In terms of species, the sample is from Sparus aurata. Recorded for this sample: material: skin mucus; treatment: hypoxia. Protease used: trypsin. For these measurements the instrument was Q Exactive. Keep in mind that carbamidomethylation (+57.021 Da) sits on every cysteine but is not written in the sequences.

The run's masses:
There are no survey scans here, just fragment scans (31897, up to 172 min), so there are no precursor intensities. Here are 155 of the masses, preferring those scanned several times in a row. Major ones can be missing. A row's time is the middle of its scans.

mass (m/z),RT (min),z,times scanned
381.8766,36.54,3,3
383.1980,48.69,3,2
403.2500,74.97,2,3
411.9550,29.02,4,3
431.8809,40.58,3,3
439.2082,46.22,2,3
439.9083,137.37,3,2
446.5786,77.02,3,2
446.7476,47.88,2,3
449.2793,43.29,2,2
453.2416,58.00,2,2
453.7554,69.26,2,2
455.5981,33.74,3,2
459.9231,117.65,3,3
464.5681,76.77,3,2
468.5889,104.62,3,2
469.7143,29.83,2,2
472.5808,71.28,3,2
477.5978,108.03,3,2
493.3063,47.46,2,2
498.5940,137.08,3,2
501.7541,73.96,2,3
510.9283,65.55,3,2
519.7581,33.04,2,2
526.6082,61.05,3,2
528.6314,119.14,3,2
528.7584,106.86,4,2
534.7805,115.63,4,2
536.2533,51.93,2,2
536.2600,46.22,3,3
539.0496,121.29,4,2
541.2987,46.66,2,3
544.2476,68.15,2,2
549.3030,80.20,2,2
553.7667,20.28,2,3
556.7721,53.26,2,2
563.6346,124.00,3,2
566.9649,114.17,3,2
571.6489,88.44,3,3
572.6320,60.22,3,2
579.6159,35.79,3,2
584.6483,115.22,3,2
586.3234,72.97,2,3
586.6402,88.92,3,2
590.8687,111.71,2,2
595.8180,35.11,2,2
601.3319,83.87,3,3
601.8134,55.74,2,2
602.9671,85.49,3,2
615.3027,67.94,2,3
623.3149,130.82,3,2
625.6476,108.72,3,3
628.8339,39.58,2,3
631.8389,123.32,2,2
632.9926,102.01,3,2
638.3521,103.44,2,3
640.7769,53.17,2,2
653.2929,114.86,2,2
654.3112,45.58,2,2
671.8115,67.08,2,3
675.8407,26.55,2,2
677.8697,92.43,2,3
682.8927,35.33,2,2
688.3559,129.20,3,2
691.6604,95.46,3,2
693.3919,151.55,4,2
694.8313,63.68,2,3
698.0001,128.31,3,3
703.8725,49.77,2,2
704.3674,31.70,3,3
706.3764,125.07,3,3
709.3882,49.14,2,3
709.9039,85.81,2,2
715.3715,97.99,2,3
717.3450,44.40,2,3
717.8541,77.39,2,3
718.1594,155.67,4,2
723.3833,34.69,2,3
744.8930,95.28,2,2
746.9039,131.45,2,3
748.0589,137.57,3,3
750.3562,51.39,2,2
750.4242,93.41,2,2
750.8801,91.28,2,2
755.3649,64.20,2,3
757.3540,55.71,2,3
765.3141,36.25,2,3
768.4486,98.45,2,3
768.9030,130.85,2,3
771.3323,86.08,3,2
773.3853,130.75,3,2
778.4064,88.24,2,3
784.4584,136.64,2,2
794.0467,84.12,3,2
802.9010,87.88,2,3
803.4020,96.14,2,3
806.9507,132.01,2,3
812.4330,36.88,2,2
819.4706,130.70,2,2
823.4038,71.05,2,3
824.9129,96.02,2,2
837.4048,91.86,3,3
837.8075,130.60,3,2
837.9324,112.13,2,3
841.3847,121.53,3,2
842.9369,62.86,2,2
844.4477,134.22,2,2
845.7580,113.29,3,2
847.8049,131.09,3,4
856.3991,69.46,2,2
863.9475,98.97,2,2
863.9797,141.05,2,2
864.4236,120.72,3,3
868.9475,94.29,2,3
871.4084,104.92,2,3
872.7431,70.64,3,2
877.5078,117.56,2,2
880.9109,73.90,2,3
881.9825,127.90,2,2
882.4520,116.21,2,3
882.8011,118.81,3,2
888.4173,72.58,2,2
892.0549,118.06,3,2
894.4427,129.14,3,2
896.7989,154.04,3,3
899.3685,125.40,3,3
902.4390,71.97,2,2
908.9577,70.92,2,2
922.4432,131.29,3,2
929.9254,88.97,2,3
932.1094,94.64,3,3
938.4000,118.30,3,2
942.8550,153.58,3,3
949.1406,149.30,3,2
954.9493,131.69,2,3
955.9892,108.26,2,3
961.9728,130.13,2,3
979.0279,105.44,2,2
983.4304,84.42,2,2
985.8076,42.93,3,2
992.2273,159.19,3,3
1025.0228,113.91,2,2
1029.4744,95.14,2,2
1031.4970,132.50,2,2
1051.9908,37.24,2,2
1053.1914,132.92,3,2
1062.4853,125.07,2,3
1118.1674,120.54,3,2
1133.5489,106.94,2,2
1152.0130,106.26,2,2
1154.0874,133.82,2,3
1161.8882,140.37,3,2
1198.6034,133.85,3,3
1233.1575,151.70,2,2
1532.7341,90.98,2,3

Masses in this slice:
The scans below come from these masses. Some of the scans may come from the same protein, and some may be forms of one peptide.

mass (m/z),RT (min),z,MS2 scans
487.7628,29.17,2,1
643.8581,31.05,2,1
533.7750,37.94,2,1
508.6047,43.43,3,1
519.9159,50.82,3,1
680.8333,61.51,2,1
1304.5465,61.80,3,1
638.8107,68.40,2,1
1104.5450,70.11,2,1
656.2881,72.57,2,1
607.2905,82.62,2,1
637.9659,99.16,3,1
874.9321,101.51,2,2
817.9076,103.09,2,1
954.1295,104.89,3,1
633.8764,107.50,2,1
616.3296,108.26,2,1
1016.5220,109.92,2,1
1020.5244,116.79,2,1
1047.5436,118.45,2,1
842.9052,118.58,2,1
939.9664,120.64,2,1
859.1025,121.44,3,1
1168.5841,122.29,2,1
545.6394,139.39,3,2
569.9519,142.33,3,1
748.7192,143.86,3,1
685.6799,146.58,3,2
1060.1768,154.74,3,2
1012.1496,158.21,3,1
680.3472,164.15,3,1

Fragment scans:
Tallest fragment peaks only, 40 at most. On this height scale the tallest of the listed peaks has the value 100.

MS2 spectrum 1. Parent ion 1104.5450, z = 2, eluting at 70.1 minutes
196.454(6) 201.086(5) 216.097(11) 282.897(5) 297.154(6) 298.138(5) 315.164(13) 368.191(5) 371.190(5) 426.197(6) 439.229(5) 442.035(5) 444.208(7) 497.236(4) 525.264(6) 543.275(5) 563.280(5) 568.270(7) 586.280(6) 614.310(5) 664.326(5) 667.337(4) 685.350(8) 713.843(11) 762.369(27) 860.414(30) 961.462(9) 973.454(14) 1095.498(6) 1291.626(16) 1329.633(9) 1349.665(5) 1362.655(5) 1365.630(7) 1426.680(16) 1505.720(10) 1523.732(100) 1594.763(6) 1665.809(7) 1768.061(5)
Possible identities:
1. EVSQVAAPPPAAETPPDSSVMK 90%
Source protein: SEC23 interacting protein (SEC23IP, A0A671XRP5)
Ions assigned: int(AE) (201.086) | int(SQ) (216.097) | int(VSQ-H2O) (297.154) | b3-H2O (298.138) | int(VSQ) (315.164) | b4-H2O (426.197) | b4 (444.208) | b5-H2O (525.264) | b5 (543.275) | int(PPPAAE) (563.280) | b6 (614.310) | b7-H2O (667.337) | b7 (685.350) | y14 2+ (713.843) | y15 2+ (762.369) | y8 (860.414) | y9 (961.462) | y13 (1329.633) | y14 (1426.680) | y15-H2O (1505.720) | y15 (1523.732) | y16 (1594.763) | y17 (1665.809)

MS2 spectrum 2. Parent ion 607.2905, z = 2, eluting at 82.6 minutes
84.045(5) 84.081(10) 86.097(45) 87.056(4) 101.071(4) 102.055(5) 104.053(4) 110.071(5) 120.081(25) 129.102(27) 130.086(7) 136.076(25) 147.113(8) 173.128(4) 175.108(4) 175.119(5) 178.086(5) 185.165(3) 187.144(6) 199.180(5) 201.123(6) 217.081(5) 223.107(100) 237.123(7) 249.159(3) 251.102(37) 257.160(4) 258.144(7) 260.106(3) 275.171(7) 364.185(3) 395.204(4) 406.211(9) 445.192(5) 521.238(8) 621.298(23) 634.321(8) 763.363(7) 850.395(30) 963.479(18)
Possible identities:
1. SYLSELDMQK 99%
Source protein: DNA-(apurinic or apyrimidinic site) endonuclease (APEX1, A0A671VI81)
Ions assigned: imm(E-H2O) (84.045) | imm(K-NH3) (84.081) | imm(L/I) (86.097) | imm(Q) (101.071) | imm(E) (102.055) | imm(M) (104.053) | y1-H2O (129.102) | y1-NH3 (130.086) | imm(Y) (136.076) | y1 (147.113) | int(LS-CO) (173.128) | int(LS) (201.123) | int(SE) (217.081) | a2 (223.107) | b2 (251.102) | y2-H2O (257.160) | y2-NH3 (258.144) | int(MQ) (260.106) | y2 (275.171) | b3 (364.185) | y3 (406.211) | int(SELD) (445.192) | y4 (521.238) | y5 (634.321) | y6 (763.363) | y7 (850.395) | y8 (963.479)

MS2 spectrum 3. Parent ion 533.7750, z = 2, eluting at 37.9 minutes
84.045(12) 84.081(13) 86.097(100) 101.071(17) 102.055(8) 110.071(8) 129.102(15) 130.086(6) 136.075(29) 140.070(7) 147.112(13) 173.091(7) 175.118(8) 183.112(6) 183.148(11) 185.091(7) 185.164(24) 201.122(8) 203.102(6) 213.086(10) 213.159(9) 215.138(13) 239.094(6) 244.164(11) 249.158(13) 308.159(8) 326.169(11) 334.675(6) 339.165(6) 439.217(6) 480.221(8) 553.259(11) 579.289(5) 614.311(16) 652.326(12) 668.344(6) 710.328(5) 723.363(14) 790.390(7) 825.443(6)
Possible identities:
1. ETLAVNYEK 95%
Source protein: Coiled-coil domain containing 6a (CCDC6, A0A671YZV0)
Ions assigned: imm(E-H2O) (84.045) | imm(K-NH3) (84.081) | imm(L/I) (86.097) | a1 (102.055) | y1-H2O (129.102) | y1-NH3 (130.086) | imm(Y) (136.075) | y1 (147.112) | a2 (203.102) | b2-H2O (213.086) | int(TL) (215.138) | b3-H2O (326.169) | y3 (439.217) | y4 (553.259) | y5 (652.326) | y6 (723.363)

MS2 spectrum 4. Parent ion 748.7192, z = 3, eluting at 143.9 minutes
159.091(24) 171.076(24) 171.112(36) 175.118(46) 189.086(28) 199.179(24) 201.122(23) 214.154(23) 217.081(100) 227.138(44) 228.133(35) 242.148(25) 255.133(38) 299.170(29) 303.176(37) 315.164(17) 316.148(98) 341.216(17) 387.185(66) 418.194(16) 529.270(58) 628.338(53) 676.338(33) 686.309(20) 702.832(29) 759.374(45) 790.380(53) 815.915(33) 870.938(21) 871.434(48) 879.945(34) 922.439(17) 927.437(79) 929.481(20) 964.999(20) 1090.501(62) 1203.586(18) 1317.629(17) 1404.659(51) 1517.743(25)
Possible identities:
1. TDVAVQIISNLYHNFPEQR 99%
Source protein: RNA helicase aquarius (AQR, A0A671V0T6)
Ions assigned: int(VA) (171.112) | y1 (175.118) | a2 (189.086) | int(IS) (201.122) | int(QI-CO) (214.154) | b2 (217.081) | int(VQ) (228.133) | int(QI) (242.148) | int(AVQ) (299.170) | y2 (303.176) | int(ISN) (315.164) | b3 (316.148) | int(VQI) (341.216) | b4 (387.185) | y4 (529.270) | y5 (676.338) | y11 2+ (702.832) | y12 2+ (759.374) | y6 (790.380) | y13 2+ (815.915) | y14-H2O 2+ (870.938) | y14-NH3 2+ (871.434) | y14 2+ (879.945) | y7 (927.437) | y15 2+ (929.481) | y16 2+ (964.999) | y8 (1090.501) | y9 (1203.586) | y10 (1317.629) | y11 (1404.659) | y12 (1517.743)

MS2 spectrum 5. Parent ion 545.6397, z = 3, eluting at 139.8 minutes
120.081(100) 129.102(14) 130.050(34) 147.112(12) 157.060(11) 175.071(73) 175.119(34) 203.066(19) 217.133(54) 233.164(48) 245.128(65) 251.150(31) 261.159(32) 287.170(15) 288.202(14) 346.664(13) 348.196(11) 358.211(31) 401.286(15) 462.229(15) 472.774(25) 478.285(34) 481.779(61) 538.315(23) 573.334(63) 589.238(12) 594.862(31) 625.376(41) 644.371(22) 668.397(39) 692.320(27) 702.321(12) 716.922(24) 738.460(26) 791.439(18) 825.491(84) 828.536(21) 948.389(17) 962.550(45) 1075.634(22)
Possible identities:
1. DSPFILHSISHLIR 99%
Source protein: Protein FAM111A-like (LOC115589220, A0A671UJ99)
Ions assigned: imm(F) (120.081) | a2 (175.071) | y1 (175.119) | b2 (203.066) | int(PF-CO) (217.133) | int(FI-CO) (233.164) | int(PF) (245.128) | int(LH) (251.150) | int(FI) (261.159) | y2 (288.202) | int(PFI) (358.211) | y3 (401.286) | y8-H2O 2+ (472.774) | y12 3+ (478.285) | y8 2+ (481.779) | y9 2+ (538.315) | y10 2+ (594.862) | y5 (625.376) | y11 2+ (668.397) | y12 2+ (716.922) | y6 (738.460) | y7 (825.491) | y8 (962.550) | y9 (1075.634)

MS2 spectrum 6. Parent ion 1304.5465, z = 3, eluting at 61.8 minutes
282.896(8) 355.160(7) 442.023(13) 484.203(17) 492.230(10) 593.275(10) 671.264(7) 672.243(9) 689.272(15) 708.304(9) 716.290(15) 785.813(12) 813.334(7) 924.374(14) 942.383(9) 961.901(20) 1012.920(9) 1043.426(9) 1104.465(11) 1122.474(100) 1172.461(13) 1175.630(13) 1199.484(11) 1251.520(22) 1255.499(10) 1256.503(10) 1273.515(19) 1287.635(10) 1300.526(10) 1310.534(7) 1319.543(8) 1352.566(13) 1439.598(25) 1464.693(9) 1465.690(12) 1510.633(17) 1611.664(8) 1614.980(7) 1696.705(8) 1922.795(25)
Possible identities:
1. ASANSEEPQEETPMEQETPEGEASTEPTSEDTSEEK with an M+1 precursor 90%
Source protein: RNA helicase aquarius (AQR, A0A671V0T6)
Ions assigned: int(EPQ) (355.160) | int(EEPQ) (484.203) | y4 (492.230) | y5 (593.275) | b7-H2O (671.264) | b7-NH3 (672.243) | b7 (689.272) | y6 (708.304) | int(PMEQET) (716.290) | y8 (924.374) | y18 2+ (961.901) | b10 (1043.426) | y10-H2O (1104.465) | y10 (1122.474) | b11 (1172.461) | y11 (1251.520) | b12-H2O (1255.499) | b12-H2O 13C (1256.503) | b12 (1273.515) | y24-H2O 2+ (1310.534) | y24 2+ (1319.543) | y12 (1352.566) | y13 (1439.598) | y14 (1510.633) | y29 2+ (1611.664) | y16 (1696.705) | y18 (1922.795)

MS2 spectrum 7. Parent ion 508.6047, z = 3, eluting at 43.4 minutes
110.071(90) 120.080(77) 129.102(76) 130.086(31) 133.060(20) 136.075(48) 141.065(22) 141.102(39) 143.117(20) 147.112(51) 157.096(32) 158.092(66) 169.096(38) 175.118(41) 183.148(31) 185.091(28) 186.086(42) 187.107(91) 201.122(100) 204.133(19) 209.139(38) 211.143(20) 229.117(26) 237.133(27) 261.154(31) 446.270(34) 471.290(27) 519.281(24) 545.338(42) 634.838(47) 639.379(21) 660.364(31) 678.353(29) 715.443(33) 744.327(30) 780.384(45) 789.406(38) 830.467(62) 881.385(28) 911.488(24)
Possible identities:
1. APSPFNRDPAPINK 90%
Source protein: non-specific serine/threonine protein kinase (zmp:0000000881, A0A671Y3S1)
Ions assigned: imm(F) (120.080) | y1-H2O (129.102) | y1-NH3 (130.086) | a2 (141.102) | y1 (147.112) | b2 (169.096) | y2 (261.154) | y4 (471.290) | y11 2+ (634.838) | y6 (639.379) | y12 2+ (678.353)

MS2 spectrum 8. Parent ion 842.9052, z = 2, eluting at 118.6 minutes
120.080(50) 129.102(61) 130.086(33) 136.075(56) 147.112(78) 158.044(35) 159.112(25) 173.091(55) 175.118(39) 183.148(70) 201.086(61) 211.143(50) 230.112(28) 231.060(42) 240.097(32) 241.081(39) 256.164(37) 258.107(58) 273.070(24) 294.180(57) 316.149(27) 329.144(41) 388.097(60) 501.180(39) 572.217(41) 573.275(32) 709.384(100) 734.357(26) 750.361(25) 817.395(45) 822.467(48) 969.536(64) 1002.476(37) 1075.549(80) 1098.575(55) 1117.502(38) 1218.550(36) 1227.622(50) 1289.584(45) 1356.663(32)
Possible identities:
1. AEQEEEFISNTLFK 99%
Source protein: Coiled-coil domain containing 6a (CCDC6, A0A671YZV0)
Ions assigned: imm(F) (120.080) | y1-H2O (129.102) | y1-NH3 (130.086) | y1 (147.112) | a2 (173.091) | b2 (201.086) | int(EQ-CO) (230.112) | int(EQ-H2O) (240.097) | int(EQ) (258.107) | y2 (294.180) | b3 (329.144) | y6 (709.384) | y12-NH3 2+ (734.357) | y7 (822.467) | y8 (969.536) | y9 (1098.575) | y10 (1227.622) | y11 (1356.663)

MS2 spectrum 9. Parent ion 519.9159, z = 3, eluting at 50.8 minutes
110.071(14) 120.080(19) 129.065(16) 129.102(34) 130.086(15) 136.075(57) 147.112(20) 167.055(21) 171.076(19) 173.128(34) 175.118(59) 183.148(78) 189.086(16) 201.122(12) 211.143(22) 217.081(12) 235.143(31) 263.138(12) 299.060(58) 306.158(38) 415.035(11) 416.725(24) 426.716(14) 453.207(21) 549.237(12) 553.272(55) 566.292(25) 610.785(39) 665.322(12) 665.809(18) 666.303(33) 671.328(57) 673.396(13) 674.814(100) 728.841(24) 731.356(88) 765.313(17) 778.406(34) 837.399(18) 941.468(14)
Possible identities:
1. TDGGRYDVQLYDR 99%
Source protein: SEC23 interacting protein (SEC23IP, A0A671XRP5)
Ions assigned: imm(Y) (136.075) | y1 (175.118) | a2 (189.086) | b2 (217.081) | y3 (453.207) | y4 (566.292) | y11 2+ (671.328) | y12 2+ (728.841) | b7 (765.313)

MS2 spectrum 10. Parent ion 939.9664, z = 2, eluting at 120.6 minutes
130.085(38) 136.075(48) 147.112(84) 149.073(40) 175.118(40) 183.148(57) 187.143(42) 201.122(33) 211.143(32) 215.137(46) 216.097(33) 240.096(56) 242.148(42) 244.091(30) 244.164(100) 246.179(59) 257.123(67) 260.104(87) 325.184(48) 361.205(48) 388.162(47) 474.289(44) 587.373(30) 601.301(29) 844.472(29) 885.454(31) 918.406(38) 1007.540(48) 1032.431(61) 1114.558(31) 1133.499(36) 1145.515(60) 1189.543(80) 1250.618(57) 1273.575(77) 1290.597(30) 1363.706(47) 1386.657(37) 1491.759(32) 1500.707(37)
Possible identities:
1. MQQQLNEYEQLLDVK 99%
Source protein: Lamin B1 (LMNB1, A0A671VN47)
Ions assigned: y1-NH3 (130.085) | imm(Y) (136.075) | y1 (147.112) | y2 (246.179) | b2 (260.104) | y3 (361.205) | b3 (388.162) | y4 (474.289) | y5 (587.373) | y7 (844.472) | y8 (1007.540) | y10 (1250.618) | y11 (1363.706) | y12 (1491.759) | b12-H2O (1500.707)

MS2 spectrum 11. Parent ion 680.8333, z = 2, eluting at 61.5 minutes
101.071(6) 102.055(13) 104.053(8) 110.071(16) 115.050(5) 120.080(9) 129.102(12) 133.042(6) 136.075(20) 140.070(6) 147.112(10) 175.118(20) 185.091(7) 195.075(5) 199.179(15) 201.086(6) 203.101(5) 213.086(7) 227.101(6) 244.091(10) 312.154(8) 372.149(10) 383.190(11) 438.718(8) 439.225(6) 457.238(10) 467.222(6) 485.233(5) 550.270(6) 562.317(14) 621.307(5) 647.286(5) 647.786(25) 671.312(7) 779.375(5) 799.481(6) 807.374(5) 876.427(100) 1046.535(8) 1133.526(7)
Possible identities:
1. GGEAGLPSAAGGFGGR 99%
Source protein: Alpha-2-macroglobulin-like (LOC115574604, A0A671U9S6)
Ions assigned: imm(E) (102.055) | b2 (115.050) | imm(F) (120.080) | y1 (175.118) | int(PS) (185.091) | int(EA) (201.086) | b3 (244.091) | b5 (372.149) | y10 2+ (438.718) | a6 (457.238) | b6-H2O (467.222) | b6 (485.233) | y6 (550.270) | y7 (621.307) | y9 (779.375) | y10 (876.427) | y12 (1046.535)

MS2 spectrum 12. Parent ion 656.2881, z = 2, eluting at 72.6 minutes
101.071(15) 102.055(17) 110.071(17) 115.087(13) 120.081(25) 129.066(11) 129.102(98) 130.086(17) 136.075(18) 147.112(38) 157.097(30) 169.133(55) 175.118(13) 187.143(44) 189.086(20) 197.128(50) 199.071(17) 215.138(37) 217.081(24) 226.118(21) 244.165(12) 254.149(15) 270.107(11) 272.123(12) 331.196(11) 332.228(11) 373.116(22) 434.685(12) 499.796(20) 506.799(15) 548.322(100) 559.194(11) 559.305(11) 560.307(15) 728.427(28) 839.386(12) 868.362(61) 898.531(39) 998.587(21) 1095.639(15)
Possible identities:
1. GVDTAPCDWYK 90%
Source protein: Cytochrome c oxidase subunit 6B1 (COX6B1B, A0A2D1CGZ6)
Ions assigned: a2 (129.102) | y1-NH3 (130.086) | imm(Y) (136.075) | y1 (147.112) | b2 (157.097) | b3 (272.123) | int(PCD) (373.116) | y6 2+ (434.685) | int(PCDW) (559.194) | y6 (868.362)

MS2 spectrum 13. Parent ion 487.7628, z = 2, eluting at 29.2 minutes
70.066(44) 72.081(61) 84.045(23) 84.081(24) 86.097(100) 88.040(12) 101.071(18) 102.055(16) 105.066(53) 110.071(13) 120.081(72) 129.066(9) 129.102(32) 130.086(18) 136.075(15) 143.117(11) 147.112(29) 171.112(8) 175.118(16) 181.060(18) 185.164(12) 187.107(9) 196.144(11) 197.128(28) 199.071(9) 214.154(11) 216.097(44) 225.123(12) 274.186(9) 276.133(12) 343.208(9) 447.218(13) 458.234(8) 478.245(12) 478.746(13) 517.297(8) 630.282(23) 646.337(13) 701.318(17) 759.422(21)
Possible identities:
1. SQLEEQLK 99%
Source protein: GrpE protein homolog (GRPEL1, A0A671XTE9)
Ions assigned: imm(E-H2O) (84.045) | imm(K-NH3) (84.081) | imm(L/I) (86.097) | imm(Q) (101.071) | imm(E) (102.055) | y1-H2O (129.102) | y1-NH3 (130.086) | y1 (147.112) | b2-NH3 (199.071) | b2 (216.097) | y4 (517.297) | y5 (646.337) | y6 (759.422)

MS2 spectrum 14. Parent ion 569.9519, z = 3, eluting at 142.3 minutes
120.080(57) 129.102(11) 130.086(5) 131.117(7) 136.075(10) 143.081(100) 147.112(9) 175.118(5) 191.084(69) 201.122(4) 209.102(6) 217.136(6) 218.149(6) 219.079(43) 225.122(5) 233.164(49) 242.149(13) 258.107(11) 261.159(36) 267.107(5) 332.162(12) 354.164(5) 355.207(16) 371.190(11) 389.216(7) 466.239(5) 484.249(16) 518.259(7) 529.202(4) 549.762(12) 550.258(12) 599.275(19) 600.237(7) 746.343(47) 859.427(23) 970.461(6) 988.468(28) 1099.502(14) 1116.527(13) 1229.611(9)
Possible identities:
1. SMIFLQEIFDEHAK 99%
Source protein: EF-hand domain-containing protein (A0A671W847)
Ions assigned: imm(F) (120.080) | y1-H2O (129.102) | y1-NH3 (130.086) | y1 (147.112) | a2 (191.084) | y2-NH3 (201.122) | int(HA) (209.102) | y2 (218.149) | b2 (219.079) | int(IF-CO) (233.164) | int(LQ) (242.149) | int(QE) (258.107) | int(IF) (261.159) | int(EH) (267.107) | b3 (332.162) | y3 (355.207) | int(LQE) (371.190) | int(FLQ) (389.216) | y4-H2O (466.239) | y4 (484.249) | int(FLQE) (518.259) | int(FDEH) (529.202) | y9-H2O 2+ (549.762) | y9-NH3 2+ (550.258) | y5 (599.275) | y6 (746.343) | y7 (859.427) | y8-H2O (970.461) | y8 (988.468) | y9-NH3 (1099.502) | y9 (1116.527) | y10 (1229.611)

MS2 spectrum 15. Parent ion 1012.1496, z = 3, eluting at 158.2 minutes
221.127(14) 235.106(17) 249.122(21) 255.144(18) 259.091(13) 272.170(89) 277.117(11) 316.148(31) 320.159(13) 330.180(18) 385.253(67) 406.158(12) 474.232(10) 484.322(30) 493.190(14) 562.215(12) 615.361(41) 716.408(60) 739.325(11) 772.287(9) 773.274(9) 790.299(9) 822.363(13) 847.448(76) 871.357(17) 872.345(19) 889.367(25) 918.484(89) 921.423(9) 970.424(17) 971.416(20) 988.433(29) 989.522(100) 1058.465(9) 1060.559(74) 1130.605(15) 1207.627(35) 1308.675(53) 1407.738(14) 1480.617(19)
Possible identities:
1. SLDMDGNGVVSFEEFVTFAAAMTMVLPR 99%
Source protein: EF-hand domain-containing protein (A0A671W847)
Ions assigned: int(TF-CO) (221.127) | int(SF) (235.106) | int(TF) (249.122) | y2-NH3 (255.144) | int(EE) (259.091) | y2 (272.170) | int(FE) (277.117) | b3 (316.148) | int(TFA) (320.159) | y3 (385.253) | int(FEE) (406.158) | y4 (484.322) | int(SFEE) (493.190) | b5 (562.215) | y5 (615.361) | y6 (716.408) | b8-H2O (772.287) | b8-NH3 (773.274) | b8 (790.299) | y7 (847.448) | b9-H2O (871.357) | b9-NH3 (872.345) | b9 (889.367) | y8 (918.484) | b10-H2O (970.424) | b10-NH3 (971.416) | b10 (988.433) | y9 (989.522) | y10 (1060.559) | y11 (1207.627) | y12 (1308.675) | y13 (1407.738) | b14 (1480.617)

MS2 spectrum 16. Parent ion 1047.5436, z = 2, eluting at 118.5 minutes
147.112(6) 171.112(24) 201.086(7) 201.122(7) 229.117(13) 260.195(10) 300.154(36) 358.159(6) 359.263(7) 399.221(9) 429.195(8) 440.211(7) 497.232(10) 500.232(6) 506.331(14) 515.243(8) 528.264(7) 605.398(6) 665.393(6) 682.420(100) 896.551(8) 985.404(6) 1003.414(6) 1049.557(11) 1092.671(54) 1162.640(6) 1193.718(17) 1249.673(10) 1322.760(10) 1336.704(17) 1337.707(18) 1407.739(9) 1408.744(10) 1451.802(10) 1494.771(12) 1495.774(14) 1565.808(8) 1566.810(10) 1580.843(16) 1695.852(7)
Possible identities:
1. AVEVEASASSLNTNDVFVLK with an M+1 precursor 90%
Source protein: Scinderin like b (scinlb, A0A671XSP4)
Ions assigned: y1 (147.112) | b2 (171.112) | y2 (260.195) | b3 (300.154) | int(EVE) (358.159) | y3 (359.263) | b4 (399.221) | int(EVEA) (429.195) | y4 (506.331) | b5 (528.264) | y5 (605.398) | y9 (1049.557) | y10 (1162.640) | y11 (1249.673) | y12 (1336.704) | y12 13C (1337.707) | y13 (1407.739) | y13 13C (1408.744) | y14 (1494.771) | y14 13C (1495.774) | y15 (1565.808) | y15 13C (1566.810)

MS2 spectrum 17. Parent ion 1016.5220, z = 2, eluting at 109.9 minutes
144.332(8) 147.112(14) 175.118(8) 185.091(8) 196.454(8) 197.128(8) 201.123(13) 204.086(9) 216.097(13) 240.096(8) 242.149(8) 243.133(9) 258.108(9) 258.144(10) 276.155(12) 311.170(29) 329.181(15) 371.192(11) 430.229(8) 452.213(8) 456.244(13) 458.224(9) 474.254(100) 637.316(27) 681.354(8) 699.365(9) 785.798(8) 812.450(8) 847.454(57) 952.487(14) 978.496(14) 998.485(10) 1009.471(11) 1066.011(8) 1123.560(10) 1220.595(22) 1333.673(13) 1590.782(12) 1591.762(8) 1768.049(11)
Possible identities:
1. ISQIEQLNQMPLYPTEK 99%
Source protein: RNA helicase aquarius (AQR, A0A671V0T6)
Ions assigned: y1 (147.112) | b2 (201.123) | int(SQ) (216.097) | int(EQ-H2O) (240.096) | int(QI) (242.149) | int(IE) (243.133) | int(EQ) (258.108) | y2-H2O (258.144) | y2 (276.155) | b3-H2O (311.170) | b3 (329.181) | int(QIE) (371.192) | y4-H2O (456.244) | int(SQIE) (458.224) | y4 (474.254) | y5 (637.316) | b6-H2O (681.354) | b6 (699.365) | b7 (812.450) | y7 (847.454) | y8 (978.496) | y10 (1220.595) | y11 (1333.673) | y13 (1590.782)

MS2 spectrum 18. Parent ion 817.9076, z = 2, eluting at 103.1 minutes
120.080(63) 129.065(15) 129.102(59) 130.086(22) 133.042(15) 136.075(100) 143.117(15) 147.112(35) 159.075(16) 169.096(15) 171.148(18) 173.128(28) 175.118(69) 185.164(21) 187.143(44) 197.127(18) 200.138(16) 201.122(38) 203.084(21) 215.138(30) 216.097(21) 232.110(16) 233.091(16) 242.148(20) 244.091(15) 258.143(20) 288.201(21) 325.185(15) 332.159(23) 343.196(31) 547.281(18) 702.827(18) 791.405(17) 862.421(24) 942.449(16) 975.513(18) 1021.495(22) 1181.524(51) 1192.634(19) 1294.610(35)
Possible identities:
1. YSVFYIDTVGGTNAK 90%
Source protein: Protein FAM111A-like (LOC115589220, A0A671UJ99)
Ions assigned: imm(F) (120.080) | y1-H2O (129.102) | y1-NH3 (130.086) | imm(Y) (136.075) | y1 (147.112) | y2-H2O (200.138) | y2-NH3 (201.122) | int(GGT) (216.097) | b2-H2O (233.091) | int(TVG) (258.143) | b3-H2O (332.159) | y6 (547.281) | y9 (862.421) | y10 (975.513)

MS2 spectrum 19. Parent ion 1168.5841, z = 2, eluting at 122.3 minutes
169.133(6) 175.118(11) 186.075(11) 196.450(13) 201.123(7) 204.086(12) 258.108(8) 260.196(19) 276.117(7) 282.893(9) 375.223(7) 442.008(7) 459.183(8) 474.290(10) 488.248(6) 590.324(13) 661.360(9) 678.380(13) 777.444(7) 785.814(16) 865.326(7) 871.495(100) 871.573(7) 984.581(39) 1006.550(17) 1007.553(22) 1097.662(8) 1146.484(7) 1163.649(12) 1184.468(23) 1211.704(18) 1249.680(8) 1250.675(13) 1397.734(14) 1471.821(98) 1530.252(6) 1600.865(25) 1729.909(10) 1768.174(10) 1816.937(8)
Possible identities:
1. SSTMNSQEPYNILPLASSQIR 99%
Source protein: Conserved oligomeric Golgi complex subunit 1 (COG1, A0A671UI04)
Ions assigned: y1 (175.118) | b3-H2O (258.108) | b3 (276.117) | int(NSQE) (459.183) | int(PYNI) (488.248) | y5 (590.324) | y6 (661.360) | b8 (865.326) | y8 (871.495) | y9 (984.581) | y10 (1097.662) | y11 (1211.704) | y13 (1471.821) | y14 (1600.865)

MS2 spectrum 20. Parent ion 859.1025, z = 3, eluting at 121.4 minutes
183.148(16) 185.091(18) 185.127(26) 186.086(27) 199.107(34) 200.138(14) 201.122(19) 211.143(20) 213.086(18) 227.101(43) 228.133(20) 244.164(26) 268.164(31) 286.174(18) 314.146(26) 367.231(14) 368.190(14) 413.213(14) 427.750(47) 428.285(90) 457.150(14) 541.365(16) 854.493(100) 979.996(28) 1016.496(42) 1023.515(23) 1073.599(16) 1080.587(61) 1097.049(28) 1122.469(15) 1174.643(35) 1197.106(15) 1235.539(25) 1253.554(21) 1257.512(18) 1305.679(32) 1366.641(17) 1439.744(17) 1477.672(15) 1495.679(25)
Possible identities:
1. ETEDVNLSHDLLEPEPSEIPALK 90%
Source protein: General transcription factor IIE subunit 1 (GTF2E1, A0A671XP30)
Ions assigned: int(IP-CO) (183.148) | int(PS) (185.091) | int(AL) (185.127) | int(EP-CO) (199.107) | int(NL-CO) (200.138) | int(LS) (201.122) | int(IP) (211.143) | b2-H2O (213.086) | int(EP) (227.101) | int(NL) (228.133) | y8 2+ (427.750) | y4 (428.285) | b4-H2O (457.150) | y5 (541.365) | y8 (854.493) | y10 (1080.587) | b10-H2O (1122.469) | b11-H2O (1235.539) | b11 (1253.554) | y12-NH3 (1305.679) | b12 (1366.641) | b13-H2O (1477.672) | b13 (1495.679)

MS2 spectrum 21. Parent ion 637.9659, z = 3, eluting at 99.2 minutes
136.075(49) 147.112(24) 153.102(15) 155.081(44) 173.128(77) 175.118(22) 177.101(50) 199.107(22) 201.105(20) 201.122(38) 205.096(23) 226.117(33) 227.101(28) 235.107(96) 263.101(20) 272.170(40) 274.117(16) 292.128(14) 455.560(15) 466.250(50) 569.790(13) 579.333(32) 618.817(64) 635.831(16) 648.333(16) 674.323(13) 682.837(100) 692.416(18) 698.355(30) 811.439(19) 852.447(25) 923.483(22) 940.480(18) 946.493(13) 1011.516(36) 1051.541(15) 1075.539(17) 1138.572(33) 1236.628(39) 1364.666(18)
Possible identities:
1. DFGPMPESGAACLIGHPR 99%
Source protein: Protein FAM111A-like (LOC115589220, A0A671UJ99)
Ions assigned: int(GP) (155.081) | y1 (175.118) | int(PE-CO) (199.107) | int(PE) (227.101) | a2 (235.107) | b2 (263.101) | y2 (272.170) | a3 (292.128) | y4 (466.250) | y11 2+ (569.790) | y5 (579.333) | y13-NH3 2+ (674.323) | y13 2+ (682.837) | y6 (692.416) | y7 (852.447) | y8 (923.483) | y10 (1051.541) | y11 (1138.572) | y13 (1364.666)
Apparently also in the isolation window: GFSLDGVPQAEISGEHLR, charge 3, m/z 637.99; its peaks: b2 (205.096) | y6 (698.355) | y7 (811.439) | y8 (940.480) | y9 (1011.516) | y11 (1236.628)

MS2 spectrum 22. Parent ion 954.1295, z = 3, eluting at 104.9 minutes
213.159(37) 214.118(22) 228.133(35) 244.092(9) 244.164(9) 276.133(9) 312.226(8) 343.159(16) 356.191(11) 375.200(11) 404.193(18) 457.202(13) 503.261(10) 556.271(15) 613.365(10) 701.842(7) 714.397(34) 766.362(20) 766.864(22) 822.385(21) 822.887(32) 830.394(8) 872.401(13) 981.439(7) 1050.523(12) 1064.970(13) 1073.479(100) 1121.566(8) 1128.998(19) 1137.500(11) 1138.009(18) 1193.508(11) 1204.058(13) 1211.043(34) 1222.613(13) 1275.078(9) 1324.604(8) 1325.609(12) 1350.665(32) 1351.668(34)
Possible identities:
1. VIVQFQPSSMPDEWGTTQDGQTRPR 90%
Source protein: SEC23 interacting protein (SEC23IP, A0A671XRP5)
Ions assigned: b2 (213.159) | int(VQ) (228.133) | int(QD) (244.092) | int(QF) (276.133) | b3 (312.226) | int(VQF) (375.200) | int(QFQ) (404.193) | int(VQFQ) (503.261) | y12 2+ (701.842) | y6 (714.397) | y13 2+ (766.362) | y13 2+ 13C (766.864) | y15 2+ (872.401) | y17 2+ (981.439) | y19-NH3 2+ (1064.970) | y19 2+ (1073.479) | y20-NH3 2+ (1128.998) | y20 2+ (1137.500) | y20 2+ 13C (1138.009) | y21 2+ (1211.043) | y22 2+ (1275.078) | y23 2+ (1324.604)

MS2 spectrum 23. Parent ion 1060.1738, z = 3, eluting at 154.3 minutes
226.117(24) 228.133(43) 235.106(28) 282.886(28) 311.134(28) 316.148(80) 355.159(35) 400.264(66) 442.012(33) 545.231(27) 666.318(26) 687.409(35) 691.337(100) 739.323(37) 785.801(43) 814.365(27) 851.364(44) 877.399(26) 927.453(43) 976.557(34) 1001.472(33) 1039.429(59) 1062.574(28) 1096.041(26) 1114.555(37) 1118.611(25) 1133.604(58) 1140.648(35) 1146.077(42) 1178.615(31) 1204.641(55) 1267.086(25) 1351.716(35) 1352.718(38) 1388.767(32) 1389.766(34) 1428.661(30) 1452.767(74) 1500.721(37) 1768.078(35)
Possible identities:
1. SLDMDGNGVVSFEEFVTFAAAMTM(+15.99)VLPRK 45%
2. SLDMDGNGVVSFEEFVTFAAAM(+15.99)TMVLPRK 40%
Positional isomers that this scan does not fully resolve.
Source protein: EF-hand domain-containing protein (A0A671W847)
Ions assigned under the best match: b3 (316.148) | y3 (400.264) | y9 (1062.574) | y19 2+ (1096.041) | y10 (1133.604) | y11-CH4SO (1140.648) | y11 (1204.641) | y12 (1351.716) | y12 13C (1352.718) | y13-CH4SO (1388.767) | y13-CH4SO 13C (1389.766) | y13 (1452.767)

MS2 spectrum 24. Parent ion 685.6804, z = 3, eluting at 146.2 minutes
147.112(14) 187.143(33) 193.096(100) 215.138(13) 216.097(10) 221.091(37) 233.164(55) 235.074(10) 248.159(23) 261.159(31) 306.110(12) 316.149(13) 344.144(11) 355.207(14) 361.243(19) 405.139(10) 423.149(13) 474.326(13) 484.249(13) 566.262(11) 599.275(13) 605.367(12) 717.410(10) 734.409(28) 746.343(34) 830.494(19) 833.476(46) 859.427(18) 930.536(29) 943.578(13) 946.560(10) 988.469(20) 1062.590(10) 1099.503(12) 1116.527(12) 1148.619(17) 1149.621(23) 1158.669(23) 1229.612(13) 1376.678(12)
Compared with scan 14, the neutral mass is about 347.19 Da heavier. Shared peaks include that scan's y3, y4, y5, y6, y7, y8, y9 and y10. Moved by the same mass: that scan's b2 to 566.262 (b5 here).
Possible identities:
1. LFASM(+15.99)IFLQEIFDEHAK 99%
Source protein: EF-hand domain-containing protein (A0A671W847)
Ions assigned: y1 (147.112) | a2 (233.164) | b2 (261.159) | int(ASM(+15.99)) (306.110) | y3 (355.207) | y4 (484.249) | b5 (566.262) | y5 (599.275) | y6 (746.343) | y7 (859.427) | y8 (988.469) | y9-NH3 (1099.503) | y9 (1116.527) | y10 (1229.612) | y11 (1376.678)

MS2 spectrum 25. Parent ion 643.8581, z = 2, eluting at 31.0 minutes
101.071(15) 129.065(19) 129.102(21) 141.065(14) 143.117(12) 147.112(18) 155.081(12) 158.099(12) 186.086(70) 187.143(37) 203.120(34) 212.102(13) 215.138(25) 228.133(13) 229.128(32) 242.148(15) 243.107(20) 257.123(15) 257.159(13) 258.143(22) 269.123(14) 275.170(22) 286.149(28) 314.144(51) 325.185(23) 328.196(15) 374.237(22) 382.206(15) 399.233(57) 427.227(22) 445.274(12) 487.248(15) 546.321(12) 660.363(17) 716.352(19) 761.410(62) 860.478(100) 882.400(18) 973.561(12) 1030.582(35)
Possible identities:
1. AGGAGIVTNTAVQK 99%
Source protein: non-specific serine/threonine protein kinase (zmp:0000000881, A0A671Y3S1)
Ions assigned: a2 (101.071) | b2 (129.065) | y1-H2O (129.102) | y1 (147.112) | b3 (186.086) | int(VQ) (228.133) | a4 (229.128) | int(AGI) (242.148) | int(GGAG) (243.107) | b4 (257.123) | y2-H2O (257.159) | y2-NH3 (258.143) | y2 (275.170) | a5 (286.149) | b5 (314.144) | y3 (374.237) | a6 (399.233) | b6 (427.227) | y4 (445.274) | y5 (546.321) | y6 (660.363) | y7 (761.410) | y8 (860.478) | y9 (973.561) | y10 (1030.582)

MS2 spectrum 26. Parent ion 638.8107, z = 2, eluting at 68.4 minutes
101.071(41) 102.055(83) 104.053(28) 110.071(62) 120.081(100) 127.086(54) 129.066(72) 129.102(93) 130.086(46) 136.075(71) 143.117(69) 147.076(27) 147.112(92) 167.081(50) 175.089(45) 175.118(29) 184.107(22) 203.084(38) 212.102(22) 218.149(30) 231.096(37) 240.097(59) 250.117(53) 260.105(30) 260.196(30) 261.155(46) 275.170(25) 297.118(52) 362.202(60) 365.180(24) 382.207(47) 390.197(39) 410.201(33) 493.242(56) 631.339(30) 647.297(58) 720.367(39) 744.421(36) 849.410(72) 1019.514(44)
Possible identities:
1. EQGIENIMTGGK 99%
Source protein: Protein FAM111A-like (LOC115589220, A0A671UJ99)
Ions assigned: imm(Q) (101.071) | a1 (102.055) | imm(M) (104.053) | y1-H2O (129.102) | y1-NH3 (130.086) | y1 (147.112) | b2-H2O (240.097) | y3 (261.155) | b3-H2O (297.118) | y4 (362.202) | b4-H2O (410.201) | y5 (493.242) | y7 (720.367) | y8 (849.410) | y10 (1019.514)

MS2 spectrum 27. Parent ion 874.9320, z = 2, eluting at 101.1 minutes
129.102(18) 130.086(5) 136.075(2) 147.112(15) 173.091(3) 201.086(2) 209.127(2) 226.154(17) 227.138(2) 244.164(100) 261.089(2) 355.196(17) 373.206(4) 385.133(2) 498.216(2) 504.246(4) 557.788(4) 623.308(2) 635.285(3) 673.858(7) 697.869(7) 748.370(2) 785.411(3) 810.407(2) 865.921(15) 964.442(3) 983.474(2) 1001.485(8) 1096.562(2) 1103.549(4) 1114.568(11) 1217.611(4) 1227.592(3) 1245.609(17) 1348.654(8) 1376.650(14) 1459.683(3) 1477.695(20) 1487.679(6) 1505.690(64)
Possible identities:
1. EASDLLRSELMMEPK 99%
Source protein: EF-hand domain-containing protein (A0A671W847)
Ions assigned: y1-H2O (129.102) | y1-NH3 (130.086) | y1 (147.112) | a2 (173.091) | b2 (201.086) | y2-H2O (226.154) | y2-NH3 (227.138) | y2 (244.164) | int(ME) (261.089) | y3-H2O (355.196) | y3 (373.206) | b4-H2O (385.133) | b5-H2O (498.216) | y4 (504.246) | b10 2+ (557.788) | b11 2+ (623.308) | y5 (635.285) | y11 2+ (673.858) | y6 (748.370) | b7 (785.411) | y14 2+ (810.407) | precursor-H2O 2+ (865.921) | y8 (964.442) | b9-H2O (983.474) | b9 (1001.485) | b10-H2O (1096.562) | b10 (1114.568) | a11 (1217.611) | b11-H2O (1227.592) | b11 (1245.609) | a12 (1348.654) | b12 (1376.650) | a13 (1477.695) | b13-H2O (1487.679) | b13 (1505.690)

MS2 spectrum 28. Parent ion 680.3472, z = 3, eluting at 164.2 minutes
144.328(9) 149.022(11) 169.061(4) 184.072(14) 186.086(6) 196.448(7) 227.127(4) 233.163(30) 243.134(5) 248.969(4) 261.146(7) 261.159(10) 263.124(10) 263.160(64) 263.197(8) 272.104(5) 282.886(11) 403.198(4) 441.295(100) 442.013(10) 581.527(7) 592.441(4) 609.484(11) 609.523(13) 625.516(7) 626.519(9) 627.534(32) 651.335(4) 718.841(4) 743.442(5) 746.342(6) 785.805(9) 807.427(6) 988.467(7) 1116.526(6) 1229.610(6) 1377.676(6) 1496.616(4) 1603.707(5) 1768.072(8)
Compared with scan 24, the neutral mass is about 16.00 Da lighter. Shared peaks include scan 24's b2, y6, y8, y9 and y10.
Possible identities:
1. LFASMIFLQEIFDEHAK 90%
Source protein: EF-hand domain-containing protein (A0A671W847)
Ions assigned: a2 (233.163) | b2 (261.159) | y6 (746.342) | y8 (988.467) | y9 (1116.526) | y10 (1229.610)

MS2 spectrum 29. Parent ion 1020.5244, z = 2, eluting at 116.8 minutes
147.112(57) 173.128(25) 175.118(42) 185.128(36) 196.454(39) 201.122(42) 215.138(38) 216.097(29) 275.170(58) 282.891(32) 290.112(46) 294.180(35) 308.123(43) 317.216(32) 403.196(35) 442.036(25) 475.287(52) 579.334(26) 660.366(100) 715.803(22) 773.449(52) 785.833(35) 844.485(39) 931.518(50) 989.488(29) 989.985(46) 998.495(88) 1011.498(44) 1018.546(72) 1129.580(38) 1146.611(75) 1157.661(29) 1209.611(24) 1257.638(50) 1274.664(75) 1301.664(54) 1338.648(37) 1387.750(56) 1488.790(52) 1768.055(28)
Possible identities:
1. GYSLMTLQQSSALGGASLGAK 99%
Source protein: N-acetyl-D-glucosamine kinase (NAGK, A0A671VP11)
Ions assigned: y1 (147.112) | int(AL) (185.128) | y2-NH3 (201.122) | int(TL) (215.138) | int(QS) (216.097) | y3 (275.170) | b3-H2O (290.112) | b3 (308.123) | b4-H2O (403.196) | y5 (475.287) | y8 (660.366) | y9 (773.449) | y10 (844.485) | y11 (931.518) | y12 (1018.546) | y13-NH3 (1129.580) | y13 (1146.611) | y14-NH3 (1257.638) | y14 (1274.664) | y15 (1387.750) | y16 (1488.790)

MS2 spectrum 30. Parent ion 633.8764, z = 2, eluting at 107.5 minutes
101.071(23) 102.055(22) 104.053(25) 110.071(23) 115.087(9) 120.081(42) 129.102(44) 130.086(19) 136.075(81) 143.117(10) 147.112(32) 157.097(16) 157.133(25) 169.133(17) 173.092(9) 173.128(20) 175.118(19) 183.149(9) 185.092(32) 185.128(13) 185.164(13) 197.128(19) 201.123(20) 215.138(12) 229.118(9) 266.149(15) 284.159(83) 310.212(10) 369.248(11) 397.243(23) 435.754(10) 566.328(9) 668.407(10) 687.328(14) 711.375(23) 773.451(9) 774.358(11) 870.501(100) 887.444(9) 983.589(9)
Possible identities:
1. SPVLPGLANLTGK 90%
Source protein: Partitioning defective 3 homolog B-like (pard3ba, A0A671WQC4)
Ions assigned: y1-H2O (129.102) | y1-NH3 (130.086) | y1 (147.112) | a2 (157.097) | b2 (185.092) | b3-H2O (266.149) | b3 (284.159) | int(PVL) (310.212) | a4 (369.248) | b4 (397.243) | y9 2+ (435.754) | int(PGLANL) (566.328) | y8 (773.451) | y9 (870.501) | y10 (983.589)

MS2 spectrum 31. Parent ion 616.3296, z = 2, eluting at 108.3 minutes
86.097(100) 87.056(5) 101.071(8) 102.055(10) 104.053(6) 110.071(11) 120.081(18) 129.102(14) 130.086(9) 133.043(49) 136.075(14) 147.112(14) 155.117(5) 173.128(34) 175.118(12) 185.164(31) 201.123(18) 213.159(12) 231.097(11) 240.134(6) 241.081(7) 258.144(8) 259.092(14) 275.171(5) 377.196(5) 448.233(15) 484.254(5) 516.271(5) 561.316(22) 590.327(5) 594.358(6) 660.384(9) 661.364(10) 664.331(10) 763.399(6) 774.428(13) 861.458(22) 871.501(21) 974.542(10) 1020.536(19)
Possible identities:
1. SLCPISWIQK 99%
Source protein: Cytochrome c oxidase subunit 6B1 (COX6B1B, A0A2D1CGZ6)
Ions assigned: imm(L/I) (86.097) | imm(Q) (101.071) | y1-H2O (129.102) | y1-NH3 (130.086) | imm(C(cam)) (133.043) | y1 (147.112) | a2 (173.128) | b2 (201.123) | y2-NH3 (258.144) | y2 (275.171) | int(LCPI) (484.254) | y8 2+ (516.271) | y5 (661.364) | y7 (871.501)
Apparently also in the isolation window: EELSNVLAAMR, charge 2, m/z 616.82; its peaks: y1 (175.118) | b2 (259.092) | y3 (377.196) | y4 (448.233) | y5 (561.316) | y6 (660.384) | y7 (774.428) | y8 (861.458) | y9 (974.542)

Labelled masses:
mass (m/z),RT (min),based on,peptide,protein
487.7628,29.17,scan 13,SQLEEQLK,GRPEL1
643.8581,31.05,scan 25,AGGAGIVTNTAVQK,non-specific serine/threonine protein kinase (A0A671Y3S1)
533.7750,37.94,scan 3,ETLAVNYEK,CCDC6
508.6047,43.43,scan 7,APSPFNRDPAPINK,non-specific serine/threonine protein kinase (A0A671Y3S1)
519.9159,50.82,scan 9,TDGGRYDVQLYDR,SEC23IP
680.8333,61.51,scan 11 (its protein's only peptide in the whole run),GGEAGLPSAAGGFGGR,Alpha-2-macroglobulin-like (A0A671U9S6) (rests on one peptide)
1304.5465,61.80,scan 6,ASANSEEPQEETPMEQETPEGEASTEPTSEDTSEEK with an M+1 precursor,AQR
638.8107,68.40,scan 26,EQGIENIMTGGK,Protein FAM111A-like (A0A671UJ99)
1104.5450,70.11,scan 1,EVSQVAAPPPAAETPPDSSVMK,SEC23IP
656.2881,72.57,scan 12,GVDTAPCDWYK,COX6B1B
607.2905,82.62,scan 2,SYLSELDMQK,APEX1
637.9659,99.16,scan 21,DFGPMPESGAACLIGHPR,Protein FAM111A-like (A0A671UJ99)
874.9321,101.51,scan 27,EASDLLRSELMMEPK,EF-hand domain-containing protein (A0A671W847)
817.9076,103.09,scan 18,YSVFYIDTVGGTNAK,Protein FAM111A-like (A0A671UJ99)
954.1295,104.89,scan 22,VIVQFQPSSMPDEWGTTQDGQTRPR,SEC23IP
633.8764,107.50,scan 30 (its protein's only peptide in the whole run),SPVLPGLANLTGK,pard3ba (rests on one peptide)
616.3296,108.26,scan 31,SLCPISWIQK,COX6B1B
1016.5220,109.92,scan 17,ISQIEQLNQMPLYPTEK,AQR
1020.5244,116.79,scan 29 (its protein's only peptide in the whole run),GYSLMTLQQSSALGGASLGAK,NAGK (rests on one peptide)
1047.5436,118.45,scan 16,AVEVEASASSLNTNDVFVLK with an M+1 precursor,scinlb
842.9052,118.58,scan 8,AEQEEEFISNTLFK,CCDC6
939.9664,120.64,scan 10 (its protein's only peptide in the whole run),MQQQLNEYEQLLDVK,LMNB1 (rests on one peptide)
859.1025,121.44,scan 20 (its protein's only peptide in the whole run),ETEDVNLSHDLLEPEPSEIPALK,GTF2E1 (rests on one peptide)
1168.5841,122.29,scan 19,SSTMNSQEPYNILPLASSQIR,COG1
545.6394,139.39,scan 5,DSPFILHSISHLIR,Protein FAM111A-like (A0A671UJ99)
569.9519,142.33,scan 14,SMIFLQEIFDEHAK,EF-hand domain-containing protein (A0A671W847)
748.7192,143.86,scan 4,TDVAVQIISNLYHNFPEQR,AQR
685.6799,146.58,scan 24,LFASM(+15.99)IFLQEIFDEHAK,EF-hand domain-containing protein (A0A671W847)
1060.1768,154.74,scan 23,SLDMDGNGVVSFEEFVTFAAAMTM(+15.99)VLPRK (site uncertain),EF-hand domain-containing protein (A0A671W847)
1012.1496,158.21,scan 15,SLDMDGNGVVSFEEFVTFAAAMTMVLPR,EF-hand domain-containing protein (A0A671W847)
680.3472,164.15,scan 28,LFASMIFLQEIFDEHAK,EF-hand domain-containing protein (A0A671W847)

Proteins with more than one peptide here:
- Scans 1, 9 and 22: 3 peptides of SEC23 interacting protein (SEC23IP, A0A671XRP5). These scans cover residues 294-306, 378-402 and 698-719 of its 971 residues.
- Scans 3 and 8: 2 peptides of Coiled-coil domain containing 6a (CCDC6, A0A671YZV0). These scans cover residues 142-155 and 165-173 of its 511 residues.
- Scans 4, 6 and 17: 3 peptides of RNA helicase aquarius (AQR, A0A671V0T6). These scans cover residues 418-434, 834-852 and 1403-1438 of its 1468 residues.
- Scans 5, 18, 21 and 26: 4 peptides of Protein FAM111A-like (LOC115589220, A0A671UJ99). These scans cover residues 115-129, 417-434 and 464-489 of its 580 residues.
- Scans 7 and 25: 2 peptides of non-specific serine/threonine protein kinase (zmp:0000000881, A0A671Y3S1). These scans cover residues 246-259 and 366-379 of its 494 residues.
- Scans 12 and 31: 2 peptides of Cytochrome c oxidase subunit 6B1 (COX6B1B, A0A2D1CGZ6). These scans cover residues 81-91 and 96-105 of its 119 residues.
- Scans 14, 15, 23, 24, 27 and 28: 5 peptides of EF-hand domain-containing protein (A0A671W847). These scans cover residues 4-20, 32-46 and 56-84 of its 88 residues.